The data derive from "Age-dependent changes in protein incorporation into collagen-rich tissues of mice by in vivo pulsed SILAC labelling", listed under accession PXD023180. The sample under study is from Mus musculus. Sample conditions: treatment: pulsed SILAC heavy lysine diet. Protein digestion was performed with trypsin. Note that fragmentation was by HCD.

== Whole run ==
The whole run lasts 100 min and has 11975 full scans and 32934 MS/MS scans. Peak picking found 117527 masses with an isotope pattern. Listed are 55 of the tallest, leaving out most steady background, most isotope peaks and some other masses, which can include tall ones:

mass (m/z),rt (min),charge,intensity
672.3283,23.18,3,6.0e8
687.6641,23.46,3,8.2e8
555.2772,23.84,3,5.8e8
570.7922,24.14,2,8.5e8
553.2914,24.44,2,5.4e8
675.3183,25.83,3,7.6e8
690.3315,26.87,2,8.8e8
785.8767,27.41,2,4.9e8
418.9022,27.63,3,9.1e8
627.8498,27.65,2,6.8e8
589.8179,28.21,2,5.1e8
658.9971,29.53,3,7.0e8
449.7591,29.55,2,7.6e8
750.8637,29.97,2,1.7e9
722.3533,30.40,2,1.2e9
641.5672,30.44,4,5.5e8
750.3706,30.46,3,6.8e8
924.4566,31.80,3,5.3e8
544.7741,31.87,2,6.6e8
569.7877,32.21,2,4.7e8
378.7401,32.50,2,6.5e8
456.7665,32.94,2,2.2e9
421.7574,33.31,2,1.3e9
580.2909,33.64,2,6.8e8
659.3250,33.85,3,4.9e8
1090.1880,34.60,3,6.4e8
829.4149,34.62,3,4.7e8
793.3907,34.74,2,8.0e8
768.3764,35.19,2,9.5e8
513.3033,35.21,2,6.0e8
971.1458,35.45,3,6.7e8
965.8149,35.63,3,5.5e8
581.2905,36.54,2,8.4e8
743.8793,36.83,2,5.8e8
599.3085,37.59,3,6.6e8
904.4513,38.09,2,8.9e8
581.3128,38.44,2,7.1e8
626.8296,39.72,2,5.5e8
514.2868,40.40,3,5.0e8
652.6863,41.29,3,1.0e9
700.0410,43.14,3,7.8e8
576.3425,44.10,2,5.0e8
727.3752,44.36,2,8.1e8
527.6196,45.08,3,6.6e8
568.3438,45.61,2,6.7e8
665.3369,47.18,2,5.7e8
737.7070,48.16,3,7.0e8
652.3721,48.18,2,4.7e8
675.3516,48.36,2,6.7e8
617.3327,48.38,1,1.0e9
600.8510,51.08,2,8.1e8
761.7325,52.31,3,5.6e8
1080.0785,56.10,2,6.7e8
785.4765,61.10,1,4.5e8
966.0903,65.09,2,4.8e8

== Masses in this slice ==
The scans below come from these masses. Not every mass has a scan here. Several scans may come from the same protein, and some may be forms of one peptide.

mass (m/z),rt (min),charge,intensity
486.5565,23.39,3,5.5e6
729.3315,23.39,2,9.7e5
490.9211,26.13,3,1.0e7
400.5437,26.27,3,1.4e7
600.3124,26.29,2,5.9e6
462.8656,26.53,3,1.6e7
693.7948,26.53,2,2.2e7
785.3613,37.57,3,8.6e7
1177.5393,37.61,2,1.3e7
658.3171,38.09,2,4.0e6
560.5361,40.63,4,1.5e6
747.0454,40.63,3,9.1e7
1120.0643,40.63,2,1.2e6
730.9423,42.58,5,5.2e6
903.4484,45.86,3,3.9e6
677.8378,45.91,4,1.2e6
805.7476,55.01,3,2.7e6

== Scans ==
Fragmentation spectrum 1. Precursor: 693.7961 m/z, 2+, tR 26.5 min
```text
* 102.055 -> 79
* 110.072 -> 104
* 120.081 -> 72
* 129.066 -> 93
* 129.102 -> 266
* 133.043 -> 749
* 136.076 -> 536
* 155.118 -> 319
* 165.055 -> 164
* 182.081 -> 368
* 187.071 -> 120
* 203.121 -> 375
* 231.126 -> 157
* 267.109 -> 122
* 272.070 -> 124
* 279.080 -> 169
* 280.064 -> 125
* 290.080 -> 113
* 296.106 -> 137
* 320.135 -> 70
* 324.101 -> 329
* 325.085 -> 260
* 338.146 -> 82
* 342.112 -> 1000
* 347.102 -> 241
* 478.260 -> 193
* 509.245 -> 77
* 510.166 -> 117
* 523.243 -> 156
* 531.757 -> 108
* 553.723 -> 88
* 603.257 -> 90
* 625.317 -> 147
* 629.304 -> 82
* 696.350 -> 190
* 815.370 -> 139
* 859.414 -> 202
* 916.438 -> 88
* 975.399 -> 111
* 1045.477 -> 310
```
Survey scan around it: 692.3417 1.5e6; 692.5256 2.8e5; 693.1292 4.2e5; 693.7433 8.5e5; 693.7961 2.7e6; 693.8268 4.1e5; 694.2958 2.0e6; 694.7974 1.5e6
Rank 1: VMKHEAYGEC[Carbamidomethyl]Y (99%)
Source protein: Collagen alpha-2(VI) chain (Col6a2, Q02788)
Ion assignments:
```text
* 102.055 -> 79 <imm. E>
* 110.072 -> 104 <imm. H>
* 120.081 -> 72 <?>
* 129.066 -> 93 <?>
* 129.102 -> 266 <?>
* 133.043 -> 749 <imm. C(cam)>
* 136.076 -> 536 <imm. Y>
* 155.118 -> 319 <?>
* 165.055 -> 164 <?>
* 182.081 -> 368 <y_1>
* 187.071 -> 120 <internal-GE>
* 203.121 -> 375 <a_2>
* 231.126 -> 157 <?>
* 267.109 -> 122 <internal-HE>
* 272.070 -> 124 <internal-EC[Carbamidomethyl]-H2O>
* 279.080 -> 169 <?>
* 280.064 -> 125 <?>
* 290.080 -> 113 <internal-EC[Carbamidomethyl]>
* 296.106 -> 137 <?>
* 320.135 -> 70 <internal-HEA-H2O>
* 324.101 -> 329 <y_2-H2O>
* 325.085 -> 260 <?>
* 338.146 -> 82 <internal-HEA>
* 342.112 -> 1000 <y_2>
* 347.102 -> 241 <internal-GEC[Carbamidomethyl]>
* 478.260 -> 193 <b_4-H2O>
* 509.245 -> 77 <?>
* 510.166 -> 117 <y_4-H2O>
* 523.243 -> 156 <b_9^2+>
* 531.757 -> 108 <?>
* 553.723 -> 88 <?>
* 603.257 -> 90 <b_10^2+>
* 625.317 -> 147 <b_5>
* 629.304 -> 82 <?>
* 696.350 -> 190 <b_6>
* 815.370 -> 139 <?>
* 859.414 -> 202 <b_7>
* 916.438 -> 88 <b_8>
* 975.399 -> 111 <?>
* 1045.477 -> 310 <b_9>
```

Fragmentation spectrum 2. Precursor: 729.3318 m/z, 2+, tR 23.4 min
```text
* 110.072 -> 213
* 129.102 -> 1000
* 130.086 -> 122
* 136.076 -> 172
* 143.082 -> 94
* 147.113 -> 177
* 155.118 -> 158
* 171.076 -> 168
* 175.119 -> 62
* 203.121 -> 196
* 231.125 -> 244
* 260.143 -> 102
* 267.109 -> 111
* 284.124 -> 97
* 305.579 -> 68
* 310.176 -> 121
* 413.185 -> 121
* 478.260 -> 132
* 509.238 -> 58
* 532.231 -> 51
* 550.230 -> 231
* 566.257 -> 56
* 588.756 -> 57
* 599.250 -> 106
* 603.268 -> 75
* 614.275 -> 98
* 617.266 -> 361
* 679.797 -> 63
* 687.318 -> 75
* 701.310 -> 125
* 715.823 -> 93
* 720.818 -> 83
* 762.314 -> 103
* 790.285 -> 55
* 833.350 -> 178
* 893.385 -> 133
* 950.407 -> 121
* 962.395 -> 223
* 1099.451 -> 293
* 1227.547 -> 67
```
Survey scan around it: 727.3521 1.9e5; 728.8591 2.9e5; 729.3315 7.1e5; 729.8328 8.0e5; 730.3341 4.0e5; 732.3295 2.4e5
Rank 1: VMKHEAYGECYK (99%)
Source protein: Collagen alpha-2(VI) chain (Col6a2, Q02788)
Ion assignments:
```text
* 110.072 -> 213 <imm. H>
* 129.102 -> 1000 <y_1-H2O>
* 130.086 -> 122 <y_1-NH3>
* 136.076 -> 172 <imm. Y>
* 143.082 -> 94 <?>
* 147.113 -> 177 <y_1>
* 155.118 -> 158 <?>
* 171.076 -> 168 <?>
* 175.119 -> 62 <?>
* 203.121 -> 196 <a_2>
* 231.125 -> 244 <?>
* 260.143 -> 102 <internal-MK>
* 267.109 -> 111 <internal-HE>
* 284.124 -> 97 <?>
* 305.579 -> 68 <?>
* 310.176 -> 121 <y_2>
* 413.185 -> 121 <y_3>
* 478.260 -> 132 <b_4-H2O>
* 509.238 -> 58 <?>
* 532.231 -> 51 <?>
* 550.230 -> 231 <y_9^2+>
* 566.257 -> 56 <?>
* 588.756 -> 57 <?>
* 599.250 -> 106 <y_5>
* 603.268 -> 75 <?>
* 614.275 -> 98 <y_10^2+>
* 617.266 -> 361 <?>
* 679.797 -> 63 <y_11^2+>
* 687.318 -> 75 <?>
* 701.310 -> 125 <?>
* 715.823 -> 93 <?>
* 720.818 -> 83 <parent-NH3^2+>
* 762.314 -> 103 <y_6>
* 790.285 -> 55 <?>
* 833.350 -> 178 <y_7>
* 893.385 -> 133 <?>
* 950.407 -> 121 <?>
* 962.395 -> 223 <y_8>
* 1099.451 -> 293 <y_9>
* 1227.547 -> 67 <y_10>
```

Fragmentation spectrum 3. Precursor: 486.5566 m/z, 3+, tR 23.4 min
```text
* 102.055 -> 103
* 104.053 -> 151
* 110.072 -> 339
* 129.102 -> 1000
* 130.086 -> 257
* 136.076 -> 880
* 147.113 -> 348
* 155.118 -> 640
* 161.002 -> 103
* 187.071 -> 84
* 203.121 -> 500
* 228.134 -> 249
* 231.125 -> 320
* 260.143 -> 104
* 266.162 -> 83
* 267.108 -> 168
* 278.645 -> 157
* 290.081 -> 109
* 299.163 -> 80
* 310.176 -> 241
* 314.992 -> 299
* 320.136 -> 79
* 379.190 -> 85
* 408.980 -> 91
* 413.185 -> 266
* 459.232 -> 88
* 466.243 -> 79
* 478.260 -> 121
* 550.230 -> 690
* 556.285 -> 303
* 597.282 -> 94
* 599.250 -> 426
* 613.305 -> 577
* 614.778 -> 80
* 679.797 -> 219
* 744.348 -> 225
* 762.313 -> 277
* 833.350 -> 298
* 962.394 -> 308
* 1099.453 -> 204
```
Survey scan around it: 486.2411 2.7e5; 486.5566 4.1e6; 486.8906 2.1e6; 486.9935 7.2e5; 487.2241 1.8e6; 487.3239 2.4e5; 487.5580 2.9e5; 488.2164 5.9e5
The same neutral mass as scan 2, at another charge and at about the same time. Recurring here: that scan's y_3, y_5, y_6, y_7, y_8, y_9, y_9^2+ and y_11^2+.
Rank 1: VMKHEAYGECYK (99%)
Source protein: Collagen alpha-2(VI) chain (Col6a2, Q02788)
Ion assignments:
```text
* 102.055 -> 103 <imm. E>
* 104.053 -> 151 <imm. M>
* 110.072 -> 339 <imm. H>
* 129.102 -> 1000 <y_1-H2O>
* 130.086 -> 257 <y_1-NH3>
* 136.076 -> 880 <imm. Y>
* 147.113 -> 348 <y_1>
* 155.118 -> 640 <?>
* 161.002 -> 103 <?>
* 187.071 -> 84 <internal-GE>
* 203.121 -> 500 <a_2>
* 228.134 -> 249 <?>
* 231.125 -> 320 <?>
* 260.143 -> 104 <internal-MK>
* 266.162 -> 83 <internal-KH>
* 267.108 -> 168 <internal-HE>
* 278.645 -> 157 <?>
* 290.081 -> 109 <internal-GEC>
* 299.163 -> 80 <?>
* 310.176 -> 241 <y_2>
* 314.992 -> 299 <?>
* 320.136 -> 79 <?>
* 379.190 -> 85 <?>
* 408.980 -> 91 <?>
* 413.185 -> 266 <y_3>
* 459.232 -> 88 <?>
* 466.243 -> 79 <internal-KHEA>
* 478.260 -> 121 <b_4-H2O>
* 550.230 -> 690 <y_9^2+>
* 556.285 -> 303 <?>
* 597.282 -> 94 <?>
* 599.250 -> 426 <y_5>
* 613.305 -> 577 <?>
* 614.778 -> 80 <?>
* 679.797 -> 219 <y_11^2+>
* 744.348 -> 225 <?>
* 762.313 -> 277 <y_6>
* 833.350 -> 298 <y_7>
* 962.394 -> 308 <y_8>
* 1099.453 -> 204 <y_9>
```

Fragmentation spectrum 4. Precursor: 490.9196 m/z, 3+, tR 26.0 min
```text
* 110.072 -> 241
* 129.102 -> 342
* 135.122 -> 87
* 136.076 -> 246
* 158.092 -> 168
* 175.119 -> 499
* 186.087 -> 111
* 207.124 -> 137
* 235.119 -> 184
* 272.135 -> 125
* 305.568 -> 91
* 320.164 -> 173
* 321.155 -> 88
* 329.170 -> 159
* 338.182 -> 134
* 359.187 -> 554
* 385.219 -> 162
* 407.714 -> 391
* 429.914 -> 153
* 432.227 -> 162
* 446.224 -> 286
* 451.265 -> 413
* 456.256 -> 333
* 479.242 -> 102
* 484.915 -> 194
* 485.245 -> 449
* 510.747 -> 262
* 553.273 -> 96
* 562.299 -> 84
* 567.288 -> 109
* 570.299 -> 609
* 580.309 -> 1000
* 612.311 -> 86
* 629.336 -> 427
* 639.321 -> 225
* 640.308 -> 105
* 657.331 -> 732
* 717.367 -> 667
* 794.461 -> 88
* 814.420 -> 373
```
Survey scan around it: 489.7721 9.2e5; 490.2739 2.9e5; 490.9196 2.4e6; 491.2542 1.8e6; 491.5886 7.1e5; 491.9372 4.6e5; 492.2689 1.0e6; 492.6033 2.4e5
Rank 1: RDIANSPHELYR (99%)
Source protein: Collagen alpha-2(VI) chain (Col6a2, Q02788)
Ion assignments:
```text
* 110.072 -> 241 <imm. H>
* 129.102 -> 342 <?>
* 135.122 -> 87 <?>
* 136.076 -> 246 <imm. Y>
* 158.092 -> 168 <y_1-NH3>
* 175.119 -> 499 <y_1>
* 186.087 -> 111 <internal-AN>
* 207.124 -> 137 <internal-PH-CO>
* 235.119 -> 184 <internal-PH>
* 272.135 -> 125 <b_2>
* 305.568 -> 91 <?>
* 320.164 -> 173 <b_6-H2O^2+>
* 321.155 -> 88 <y_2-NH3>
* 329.170 -> 159 <b_6^2+>
* 338.182 -> 134 <y_2>
* 359.187 -> 554 <y_5^2+>
* 385.219 -> 162 <b_3>
* 407.714 -> 391 <y_6^2+>
* 429.914 -> 153 <?>
* 432.227 -> 162 <?>
* 446.224 -> 286 <b_8^2+>
* 451.265 -> 413 <y_3>
* 456.256 -> 333 <b_4>
* 479.242 -> 102 <?>
* 484.915 -> 194 <parent-H2O^3+>
* 485.245 -> 449 <parent-NH3^3+>
* 510.747 -> 262 <b_9^2+>
* 553.273 -> 96 <b_5-NH3>
* 562.299 -> 84 <y_4-H2O>
* 567.288 -> 109 <b_10^2+>
* 570.299 -> 609 <b_5>
* 580.309 -> 1000 <y_4>
* 612.311 -> 86 <?>
* 629.336 -> 427 <a_6>
* 639.321 -> 225 <b_6-H2O>
* 640.308 -> 105 <b_6-NH3>
* 657.331 -> 732 <b_6>
* 717.367 -> 667 <y_5>
* 794.461 -> 88 <?>
* 814.420 -> 373 <y_6>
```

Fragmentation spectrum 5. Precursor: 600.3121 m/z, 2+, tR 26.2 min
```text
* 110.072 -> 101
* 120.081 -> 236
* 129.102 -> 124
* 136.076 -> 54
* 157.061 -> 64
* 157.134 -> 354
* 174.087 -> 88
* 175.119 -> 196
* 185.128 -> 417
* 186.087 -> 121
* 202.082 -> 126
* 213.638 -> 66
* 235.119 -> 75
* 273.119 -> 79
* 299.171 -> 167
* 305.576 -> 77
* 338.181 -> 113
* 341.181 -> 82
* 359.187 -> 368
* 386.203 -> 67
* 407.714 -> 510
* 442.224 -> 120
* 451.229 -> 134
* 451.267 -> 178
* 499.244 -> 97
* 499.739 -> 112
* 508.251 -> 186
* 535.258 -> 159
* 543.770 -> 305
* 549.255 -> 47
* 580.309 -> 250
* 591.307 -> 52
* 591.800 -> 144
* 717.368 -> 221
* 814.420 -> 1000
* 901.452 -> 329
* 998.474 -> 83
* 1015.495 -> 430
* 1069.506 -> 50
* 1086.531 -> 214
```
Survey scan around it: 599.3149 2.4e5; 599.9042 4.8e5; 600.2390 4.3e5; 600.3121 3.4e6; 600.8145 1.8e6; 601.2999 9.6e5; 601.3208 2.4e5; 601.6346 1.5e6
Against scan 4, this peptide measures about 271.13 Da lighter. Recurring here: scan 4's y_1, y_2, y_3, y_4, y_5, y_5^2+, y_6 and y_6^2+. Shifted by that mass: scan 4's b_4 to 185.13 (b_2 here), b_5 to 299.17 (b_3 here), b_6 to 386.20 (b_4 here).
Rank 1: IANSPHELYR (99%)
Source protein: Collagen alpha-2(VI) chain (Col6a2, Q02788)
Ion assignments:
```text
* 110.072 -> 101 <imm. H>
* 120.081 -> 236 <?>
* 129.102 -> 124 <?>
* 136.076 -> 54 <imm. Y>
* 157.061 -> 64 <?>
* 157.134 -> 354 <a_2>
* 174.087 -> 88 <internal-NS-CO>
* 175.119 -> 196 <y_1>
* 185.128 -> 417 <b_2>
* 186.087 -> 121 <internal-AN>
* 202.082 -> 126 <internal-NS>
* 213.638 -> 66 <?>
* 235.119 -> 75 <internal-PH>
* 273.119 -> 79 <internal-ANS>
* 299.171 -> 167 <b_3>
* 305.576 -> 77 <?>
* 338.181 -> 113 <y_2>
* 341.181 -> 82 <?>
* 359.187 -> 368 <y_5^2+>
* 386.203 -> 67 <b_4>
* 407.714 -> 510 <y_6^2+>
* 442.224 -> 120 <y_7-H2O^2+>
* 451.229 -> 134 <y_7^2+>
* 451.267 -> 178 <y_3>
* 499.244 -> 97 <y_8-H2O^2+>
* 499.739 -> 112 <y_8-NH3^2+>
* 508.251 -> 186 <y_8^2+>
* 535.258 -> 159 <y_9-NH3^2+>
* 543.770 -> 305 <y_9^2+>
* 549.255 -> 47 <?>
* 580.309 -> 250 <y_4>
* 591.307 -> 52 <parent-H2O^2+>
* 591.800 -> 144 <parent-NH3^2+>
* 717.368 -> 221 <y_5>
* 814.420 -> 1000 <y_6>
* 901.452 -> 329 <y_7>
* 998.474 -> 83 <y_8-NH3>
* 1015.495 -> 430 <y_8>
* 1069.506 -> 50 <y_9-NH3>
* 1086.531 -> 214 <y_9>
```

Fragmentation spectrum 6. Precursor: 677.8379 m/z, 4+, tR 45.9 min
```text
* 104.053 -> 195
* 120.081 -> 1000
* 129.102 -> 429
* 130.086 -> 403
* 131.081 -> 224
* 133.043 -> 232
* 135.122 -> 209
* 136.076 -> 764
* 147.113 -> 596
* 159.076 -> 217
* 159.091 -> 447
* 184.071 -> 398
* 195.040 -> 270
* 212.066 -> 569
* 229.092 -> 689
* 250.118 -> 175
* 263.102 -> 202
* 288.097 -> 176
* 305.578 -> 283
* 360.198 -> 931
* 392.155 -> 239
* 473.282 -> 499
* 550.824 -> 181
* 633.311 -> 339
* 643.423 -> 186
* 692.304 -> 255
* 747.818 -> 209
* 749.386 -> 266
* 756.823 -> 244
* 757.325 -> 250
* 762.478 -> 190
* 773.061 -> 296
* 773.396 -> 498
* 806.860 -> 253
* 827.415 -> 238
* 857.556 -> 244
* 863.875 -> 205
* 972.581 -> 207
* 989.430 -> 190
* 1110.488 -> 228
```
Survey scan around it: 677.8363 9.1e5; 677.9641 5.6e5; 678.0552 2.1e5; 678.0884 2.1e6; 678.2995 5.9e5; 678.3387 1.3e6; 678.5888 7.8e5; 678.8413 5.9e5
Rank 1: NNYATMRPDSTEIDQDTINRIIK (90%)
Source protein: Collagen alpha-2(VI) chain (Col6a2, Q02788)
Ion assignments:
```text
* 104.053 -> 195 <imm. M>
* 120.081 -> 1000 <?>
* 129.102 -> 429 <y_1-H2O>
* 130.086 -> 403 <y_1-NH3>
* 131.081 -> 224 <?>
* 133.043 -> 232 <?>
* 135.122 -> 209 <?>
* 136.076 -> 764 <imm. Y>
* 147.113 -> 596 <y_1>
* 159.076 -> 217 <?>
* 159.091 -> 447 <?>
* 184.071 -> 398 <?>
* 195.040 -> 270 <?>
* 212.066 -> 569 <b_2-NH3>
* 229.092 -> 689 <b_2>
* 250.118 -> 175 <?>
* 263.102 -> 202 <?>
* 288.097 -> 176 <?>
* 305.578 -> 283 <?>
* 360.198 -> 931 <?>
* 392.155 -> 239 <b_3>
* 473.282 -> 499 <?>
* 550.824 -> 181 <y_9^2+>
* 633.311 -> 339 <?>
* 643.423 -> 186 <y_5>
* 692.304 -> 255 <?>
* 747.818 -> 209 <?>
* 749.386 -> 266 <y_19^3+>
* 756.823 -> 244 <?>
* 757.325 -> 250 <?>
* 762.478 -> 190 <?>
* 773.061 -> 296 <y_20^3+>
* 773.396 -> 498 <y_20^3+ iso1>
* 806.860 -> 253 <?>
* 827.415 -> 238 <y_21^3+>
* 857.556 -> 244 <y_7>
* 863.875 -> 205 <?>
* 972.581 -> 207 <y_8>
* 989.430 -> 190 <?>
* 1110.488 -> 228 <?>
```

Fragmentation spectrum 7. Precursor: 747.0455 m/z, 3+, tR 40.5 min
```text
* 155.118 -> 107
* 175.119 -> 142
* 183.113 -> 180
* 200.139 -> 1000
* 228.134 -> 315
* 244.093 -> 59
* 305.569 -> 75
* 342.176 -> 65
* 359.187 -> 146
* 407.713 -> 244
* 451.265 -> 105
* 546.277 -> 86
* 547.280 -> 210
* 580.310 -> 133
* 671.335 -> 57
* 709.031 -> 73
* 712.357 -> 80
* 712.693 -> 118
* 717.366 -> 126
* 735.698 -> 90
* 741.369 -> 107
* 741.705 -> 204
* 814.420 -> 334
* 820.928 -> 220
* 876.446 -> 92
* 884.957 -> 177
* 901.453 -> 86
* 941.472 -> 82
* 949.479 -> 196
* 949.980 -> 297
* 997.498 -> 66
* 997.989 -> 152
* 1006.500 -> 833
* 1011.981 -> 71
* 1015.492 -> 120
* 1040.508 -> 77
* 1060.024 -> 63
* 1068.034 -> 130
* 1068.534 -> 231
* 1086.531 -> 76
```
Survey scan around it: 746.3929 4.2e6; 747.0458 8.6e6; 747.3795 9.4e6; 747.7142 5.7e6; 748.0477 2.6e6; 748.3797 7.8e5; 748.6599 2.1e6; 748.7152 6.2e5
Against scan 4, this peptide measures about 768.38 Da heavier. The peaks in common include scan 4's y_1, y_3, y_4, y_5, y_5^2+, y_6 and y_6^2+. Shifted by that mass: that scan's b_2 to 1040.51 (b_9 here).
Rank 1: NLNEQGLRDIANSPHELYR (99%)
Source protein: Collagen alpha-2(VI) chain (Col6a2, Q02788)
Ion assignments:
```text
* 155.118 -> 107 <?>
* 175.119 -> 142 <y_1>
* 183.113 -> 180 <?>
* 200.139 -> 1000 <a_2>
* 228.134 -> 315 <b_2>
* 244.093 -> 59 <internal-NE>
* 305.569 -> 75 <?>
* 342.176 -> 65 <b_3>
* 359.187 -> 146 <y_5^2+>
* 407.713 -> 244 <y_6^2+>
* 451.265 -> 105 <y_3>
* 546.277 -> 86 <?>
* 547.280 -> 210 <?>
* 580.310 -> 133 <y_4>
* 671.335 -> 57 <y_17^3+>
* 709.031 -> 73 <y_18^3+>
* 712.357 -> 80 <?>
* 712.693 -> 118 <?>
* 717.366 -> 126 <y_5>
* 735.698 -> 90 <?>
* 741.369 -> 107 <parent-NH3^3+>
* 741.705 -> 204 <parent-NH3^3+ iso1>
* 814.420 -> 334 <y_6>
* 820.928 -> 220 <y_14^2+>
* 876.446 -> 92 <y_15-NH3^2+>
* 884.957 -> 177 <y_15^2+>
* 901.453 -> 86 <y_7>
* 941.472 -> 82 <?>
* 949.479 -> 196 <y_16^2+>
* 949.980 -> 297 <y_16^2+ iso1>
* 997.498 -> 66 <?>
* 997.989 -> 152 <y_17-NH3^2+>
* 1006.500 -> 833 <y_17^2+>
* 1011.981 -> 71 <?>
* 1015.492 -> 120 <y_8>
* 1040.508 -> 77 <b_9>
* 1060.024 -> 63 <?>
* 1068.034 -> 130 <?>
* 1068.534 -> 231 <?>
* 1086.531 -> 76 <y_9>
```

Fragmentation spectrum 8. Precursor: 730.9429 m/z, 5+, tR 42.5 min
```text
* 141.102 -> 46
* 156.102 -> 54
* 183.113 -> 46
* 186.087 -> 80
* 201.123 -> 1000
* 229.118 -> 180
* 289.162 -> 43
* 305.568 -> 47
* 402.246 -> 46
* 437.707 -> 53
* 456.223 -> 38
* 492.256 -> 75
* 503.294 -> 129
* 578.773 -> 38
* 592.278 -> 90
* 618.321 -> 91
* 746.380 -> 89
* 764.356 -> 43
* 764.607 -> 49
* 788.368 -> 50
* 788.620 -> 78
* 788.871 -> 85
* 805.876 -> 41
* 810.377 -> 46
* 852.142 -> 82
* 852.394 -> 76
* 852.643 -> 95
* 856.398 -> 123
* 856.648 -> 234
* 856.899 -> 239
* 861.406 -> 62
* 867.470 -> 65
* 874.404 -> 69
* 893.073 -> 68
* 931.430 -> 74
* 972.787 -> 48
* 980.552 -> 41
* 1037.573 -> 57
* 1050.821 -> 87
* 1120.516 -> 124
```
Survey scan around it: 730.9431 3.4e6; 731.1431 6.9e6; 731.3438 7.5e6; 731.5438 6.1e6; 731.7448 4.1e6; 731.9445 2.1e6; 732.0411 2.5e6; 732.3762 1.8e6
Rank 1: DIANSPHELYR[Deamidated]NNYATMRPDSTEIDQDTINR (35%); alternatively DIANSPHELYRN[Deamidated]NYATMRPDSTEIDQDTINR (30%); alternatively DIAN[Deamidated]SPHELYRNNYATMRPDSTEIDQDTINR (10%); alternatively DIANSPHELYRNNYATMRPDSTEIDQDTINR with an M+1 precursor (10%)
Source protein: Collagen alpha-2(VI) chain (Col6a2, Q02788)
Ion assignments (first sequence):
```text
* 141.102 -> 46 <?>
* 156.102 -> 54 <?>
* 183.113 -> 46 <?>
* 186.087 -> 80 <internal-AN>
* 201.123 -> 1000 <a_2>
* 229.118 -> 180 <b_2>
* 289.162 -> 43 <y_2>
* 305.568 -> 47 <?>
* 402.246 -> 46 <y_3>
* 437.707 -> 53 <?>
* 456.223 -> 38 <internal-RPDS>
* 492.256 -> 75 <?>
* 503.294 -> 129 <y_4>
* 578.773 -> 38 <?>
* 592.278 -> 90 <?>
* 618.321 -> 91 <y_5>
* 746.380 -> 89 <y_6>
* 764.356 -> 43 <?>
* 764.607 -> 49 <?>
* 788.368 -> 50 <?>
* 788.620 -> 78 <?>
* 788.871 -> 85 <?>
* 805.876 -> 41 <?>
* 810.377 -> 46 <?>
* 852.142 -> 82 <?>
* 852.394 -> 76 <?>
* 852.643 -> 95 <?>
* 856.398 -> 123 <?>
* 856.648 -> 234 <?>
* 856.899 -> 239 <?>
* 861.406 -> 62 <y_7>
* 867.470 -> 65 <?>
* 874.404 -> 69 <?>
* 893.073 -> 68 <b_23^3+>
* 931.430 -> 74 <?>
* 972.787 -> 48 <y_24^3+>
* 980.552 -> 41 <?>
* 1037.573 -> 57 <?>
* 1050.821 -> 87 <y_26^3+>
* 1120.516 -> 124 <y_19^2+>
```

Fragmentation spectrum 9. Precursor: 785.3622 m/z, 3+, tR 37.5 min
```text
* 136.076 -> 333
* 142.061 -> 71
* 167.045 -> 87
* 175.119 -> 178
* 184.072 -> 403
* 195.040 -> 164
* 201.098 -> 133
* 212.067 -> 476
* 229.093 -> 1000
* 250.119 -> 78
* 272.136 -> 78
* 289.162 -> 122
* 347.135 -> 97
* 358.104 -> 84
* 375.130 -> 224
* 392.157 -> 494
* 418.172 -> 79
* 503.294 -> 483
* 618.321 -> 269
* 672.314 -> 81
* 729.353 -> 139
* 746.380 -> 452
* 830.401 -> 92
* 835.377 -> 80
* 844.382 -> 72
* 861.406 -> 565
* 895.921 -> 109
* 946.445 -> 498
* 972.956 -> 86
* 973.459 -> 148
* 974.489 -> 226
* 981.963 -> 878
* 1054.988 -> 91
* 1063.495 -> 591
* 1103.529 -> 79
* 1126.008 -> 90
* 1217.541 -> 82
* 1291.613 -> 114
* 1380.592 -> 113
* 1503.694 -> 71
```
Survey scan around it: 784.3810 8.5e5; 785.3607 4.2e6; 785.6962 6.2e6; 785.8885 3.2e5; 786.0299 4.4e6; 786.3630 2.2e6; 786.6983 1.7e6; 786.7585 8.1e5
Against scan 6, the neutral mass is about 354.26 Da lighter. Recurring here: that scan's b_2 and b_3. Moved by the same mass: scan 6's y_5 to 289.16 (y_2 here), y_7 to 503.29 (y_4 here), y_8 to 618.32 (y_5 here).
Rank 1: NNYATMRPDSTEIDQDTINR (99%)
Source protein: Collagen alpha-2(VI) chain (Col6a2, Q02788)
Ion assignments:
```text
* 136.076 -> 333 <imm. Y>
* 142.061 -> 71 <?>
* 167.045 -> 87 <?>
* 175.119 -> 178 <y_1>
* 184.072 -> 403 <?>
* 195.040 -> 164 <?>
* 201.098 -> 133 <a_2>
* 212.067 -> 476 <b_2-NH3>
* 229.093 -> 1000 <b_2>
* 250.119 -> 78 <?>
* 272.136 -> 78 <y_2-NH3>
* 289.162 -> 122 <y_2>
* 347.135 -> 97 <?>
* 358.104 -> 84 <?>
* 375.130 -> 224 <b_3-NH3>
* 392.157 -> 494 <b_3>
* 418.172 -> 79 <?>
* 503.294 -> 483 <y_4>
* 618.321 -> 269 <y_5>
* 672.314 -> 81 <?>
* 729.353 -> 139 <y_6-NH3>
* 746.380 -> 452 <y_6>
* 830.401 -> 92 <y_14^2+>
* 835.377 -> 80 <?>
* 844.382 -> 72 <y_7-NH3>
* 861.406 -> 565 <y_7>
* 895.921 -> 109 <y_15^2+>
* 946.445 -> 498 <y_16^2+>
* 972.956 -> 86 <y_17-H2O^2+>
* 973.459 -> 148 <y_17-NH3^2+>
* 974.489 -> 226 <y_8>
* 981.963 -> 878 <y_17^2+>
* 1054.988 -> 91 <y_18-NH3^2+>
* 1063.495 -> 591 <y_18^2+>
* 1103.529 -> 79 <y_9>
* 1126.008 -> 90 <?>
* 1217.541 -> 82 <?>
* 1291.613 -> 114 <y_11>
* 1380.592 -> 113 <b_12>
* 1503.694 -> 71 <y_13>
```

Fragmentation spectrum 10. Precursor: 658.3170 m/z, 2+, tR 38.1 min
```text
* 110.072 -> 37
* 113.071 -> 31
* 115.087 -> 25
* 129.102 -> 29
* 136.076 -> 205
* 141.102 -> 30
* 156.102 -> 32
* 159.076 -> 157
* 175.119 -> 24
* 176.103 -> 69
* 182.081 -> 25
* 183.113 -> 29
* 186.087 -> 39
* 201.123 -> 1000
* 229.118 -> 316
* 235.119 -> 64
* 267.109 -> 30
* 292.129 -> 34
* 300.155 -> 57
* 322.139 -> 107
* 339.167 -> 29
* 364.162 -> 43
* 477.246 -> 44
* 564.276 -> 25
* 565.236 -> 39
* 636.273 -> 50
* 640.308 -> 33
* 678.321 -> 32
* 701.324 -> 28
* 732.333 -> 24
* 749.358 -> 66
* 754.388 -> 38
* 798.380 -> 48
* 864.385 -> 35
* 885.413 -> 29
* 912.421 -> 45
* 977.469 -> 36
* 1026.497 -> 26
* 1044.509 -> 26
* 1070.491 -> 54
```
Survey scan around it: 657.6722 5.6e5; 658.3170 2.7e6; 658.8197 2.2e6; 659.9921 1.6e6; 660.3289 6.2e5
Rank 1: DIANSPHELYR[Deamidated] (90%)
Source protein: Collagen alpha-2(VI) chain (Col6a2, Q02788)
Ion assignments:
```text
* 110.072 -> 37 <imm. H>
* 113.071 -> 31 <?>
* 115.087 -> 25 <?>
* 129.102 -> 29 <?>
* 136.076 -> 205 <imm. Y>
* 141.102 -> 30 <?>
* 156.102 -> 32 <?>
* 159.076 -> 157 <y_1-NH3>
* 175.119 -> 24 <?>
* 176.103 -> 69 <y_1>
* 182.081 -> 25 <?>
* 183.113 -> 29 <?>
* 186.087 -> 39 <internal-AN>
* 201.123 -> 1000 <a_2>
* 229.118 -> 316 <b_2>
* 235.119 -> 64 <internal-PH>
* 267.109 -> 30 <internal-HE>
* 292.129 -> 34 <?>
* 300.155 -> 57 <b_3>
* 322.139 -> 107 <y_2-NH3>
* 339.167 -> 29 <y_2>
* 364.162 -> 43 <internal-PHE>
* 477.246 -> 44 <internal-PHEL>
* 564.276 -> 25 <?>
* 565.236 -> 39 <?>
* 636.273 -> 50 <?>
* 640.308 -> 33 <internal-PHELY>
* 678.321 -> 32 <?>
* 701.324 -> 28 <y_5-NH3>
* 732.333 -> 24 <?>
* 749.358 -> 66 <?>
* 754.388 -> 38 <?>
* 798.380 -> 48 <y_6-NH3>
* 864.385 -> 35 <b_8>
* 885.413 -> 29 <y_7-NH3>
* 912.421 -> 45 <?>
* 977.469 -> 36 <b_9>
* 1026.497 -> 26 <?>
* 1044.509 -> 26 <?>
* 1070.491 -> 54 <y_9-NH3>
```

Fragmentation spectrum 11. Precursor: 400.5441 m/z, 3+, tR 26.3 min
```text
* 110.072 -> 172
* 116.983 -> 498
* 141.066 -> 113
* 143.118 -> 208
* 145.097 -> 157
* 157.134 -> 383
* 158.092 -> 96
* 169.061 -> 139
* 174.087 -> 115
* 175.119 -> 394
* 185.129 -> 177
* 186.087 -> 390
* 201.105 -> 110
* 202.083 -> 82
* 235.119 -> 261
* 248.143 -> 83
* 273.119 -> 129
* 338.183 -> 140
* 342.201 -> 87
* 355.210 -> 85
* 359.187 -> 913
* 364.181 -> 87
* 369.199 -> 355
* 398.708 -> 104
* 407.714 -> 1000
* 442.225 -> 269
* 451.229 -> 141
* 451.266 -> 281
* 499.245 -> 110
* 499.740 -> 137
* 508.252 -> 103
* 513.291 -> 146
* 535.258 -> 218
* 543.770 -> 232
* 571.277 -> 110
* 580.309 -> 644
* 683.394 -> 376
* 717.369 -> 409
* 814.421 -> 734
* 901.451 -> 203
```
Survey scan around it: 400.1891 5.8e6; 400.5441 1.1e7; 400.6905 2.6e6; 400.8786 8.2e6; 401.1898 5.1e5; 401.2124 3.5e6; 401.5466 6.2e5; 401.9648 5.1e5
Same neutral mass as scan 5, in a different charge state and at about the same time. Shared peaks include scan 5's y_5, y_5^2+, y_6, y_6^2+, y_7, y_7^2+, y_8^2+ and y_9^2+.
Rank 1: IANSPHELYR (99%)
Source protein: Collagen alpha-2(VI) chain (Col6a2, Q02788)
Ion assignments:
```text
* 110.072 -> 172 <imm. H>
* 116.983 -> 498 <?>
* 141.066 -> 113 <?>
* 143.118 -> 208 <?>
* 145.097 -> 157 <?>
* 157.134 -> 383 <a_2>
* 158.092 -> 96 <y_1-NH3>
* 169.061 -> 139 <?>
* 174.087 -> 115 <internal-NS-CO>
* 175.119 -> 394 <y_1>
* 185.129 -> 177 <b_2>
* 186.087 -> 390 <internal-AN>
* 201.105 -> 110 <?>
* 202.083 -> 82 <internal-NS>
* 235.119 -> 261 <internal-PH>
* 248.143 -> 83 <?>
* 273.119 -> 129 <internal-ANS>
* 338.183 -> 140 <y_2>
* 342.201 -> 87 <?>
* 355.210 -> 85 <?>
* 359.187 -> 913 <y_5^2+>
* 364.181 -> 87 <?>
* 369.199 -> 355 <?>
* 398.708 -> 104 <y_6-H2O^2+>
* 407.714 -> 1000 <y_6^2+>
* 442.225 -> 269 <y_7-H2O^2+>
* 451.229 -> 141 <y_7^2+>
* 451.266 -> 281 <y_3>
* 499.245 -> 110 <y_8-H2O^2+>
* 499.740 -> 137 <y_8-NH3^2+>
* 508.252 -> 103 <y_8^2+>
* 513.291 -> 146 <?>
* 535.258 -> 218 <y_9-NH3^2+>
* 543.770 -> 232 <y_9^2+>
* 571.277 -> 110 <?>
* 580.309 -> 644 <y_4>
* 683.394 -> 376 <?>
* 717.369 -> 409 <y_5>
* 814.421 -> 734 <y_6>
* 901.451 -> 203 <y_7>
```

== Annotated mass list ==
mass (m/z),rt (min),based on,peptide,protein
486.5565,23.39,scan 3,VMKHEAYGECYK,Col6a2
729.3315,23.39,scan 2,VMKHEAYGECYK,Col6a2
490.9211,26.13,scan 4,RDIANSPHELYR,Col6a2
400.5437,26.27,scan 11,IANSPHELYR,Col6a2
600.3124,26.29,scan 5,IANSPHELYR,Col6a2
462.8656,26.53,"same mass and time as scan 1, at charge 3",VMKHEAYGEC[Carbamidomethyl]Y,Col6a2
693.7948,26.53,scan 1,VMKHEAYGEC[Carbamidomethyl]Y,Col6a2
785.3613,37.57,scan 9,NNYATMRPDSTEIDQDTINR,Col6a2
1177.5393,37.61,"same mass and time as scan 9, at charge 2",NNYATMRPDSTEIDQDTINR,Col6a2
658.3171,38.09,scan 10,DIANSPHELYR[Deamidated],Col6a2
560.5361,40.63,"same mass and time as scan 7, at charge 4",NLNEQGLRDIANSPHELYR,Col6a2
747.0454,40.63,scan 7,NLNEQGLRDIANSPHELYR,Col6a2
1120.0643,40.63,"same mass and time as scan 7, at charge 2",NLNEQGLRDIANSPHELYR,Col6a2
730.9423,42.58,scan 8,DIANSPHELYR[Deamidated]NNYATMRPDSTEIDQDTINR (modification uncertain),Col6a2
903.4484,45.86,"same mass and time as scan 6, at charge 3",NNYATMRPDSTEIDQDTINRIIK,Col6a2
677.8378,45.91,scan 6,NNYATMRPDSTEIDQDTINRIIK,Col6a2
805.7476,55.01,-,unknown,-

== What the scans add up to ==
- Scans 1, 2, 3, 4, 5, 6, 7, 8, 9, 10 and 11: 9 peptides of Collagen alpha-2(VI) chain (Col6a2, Q02788). These scans cover residues 210-263 of its 1034 residues.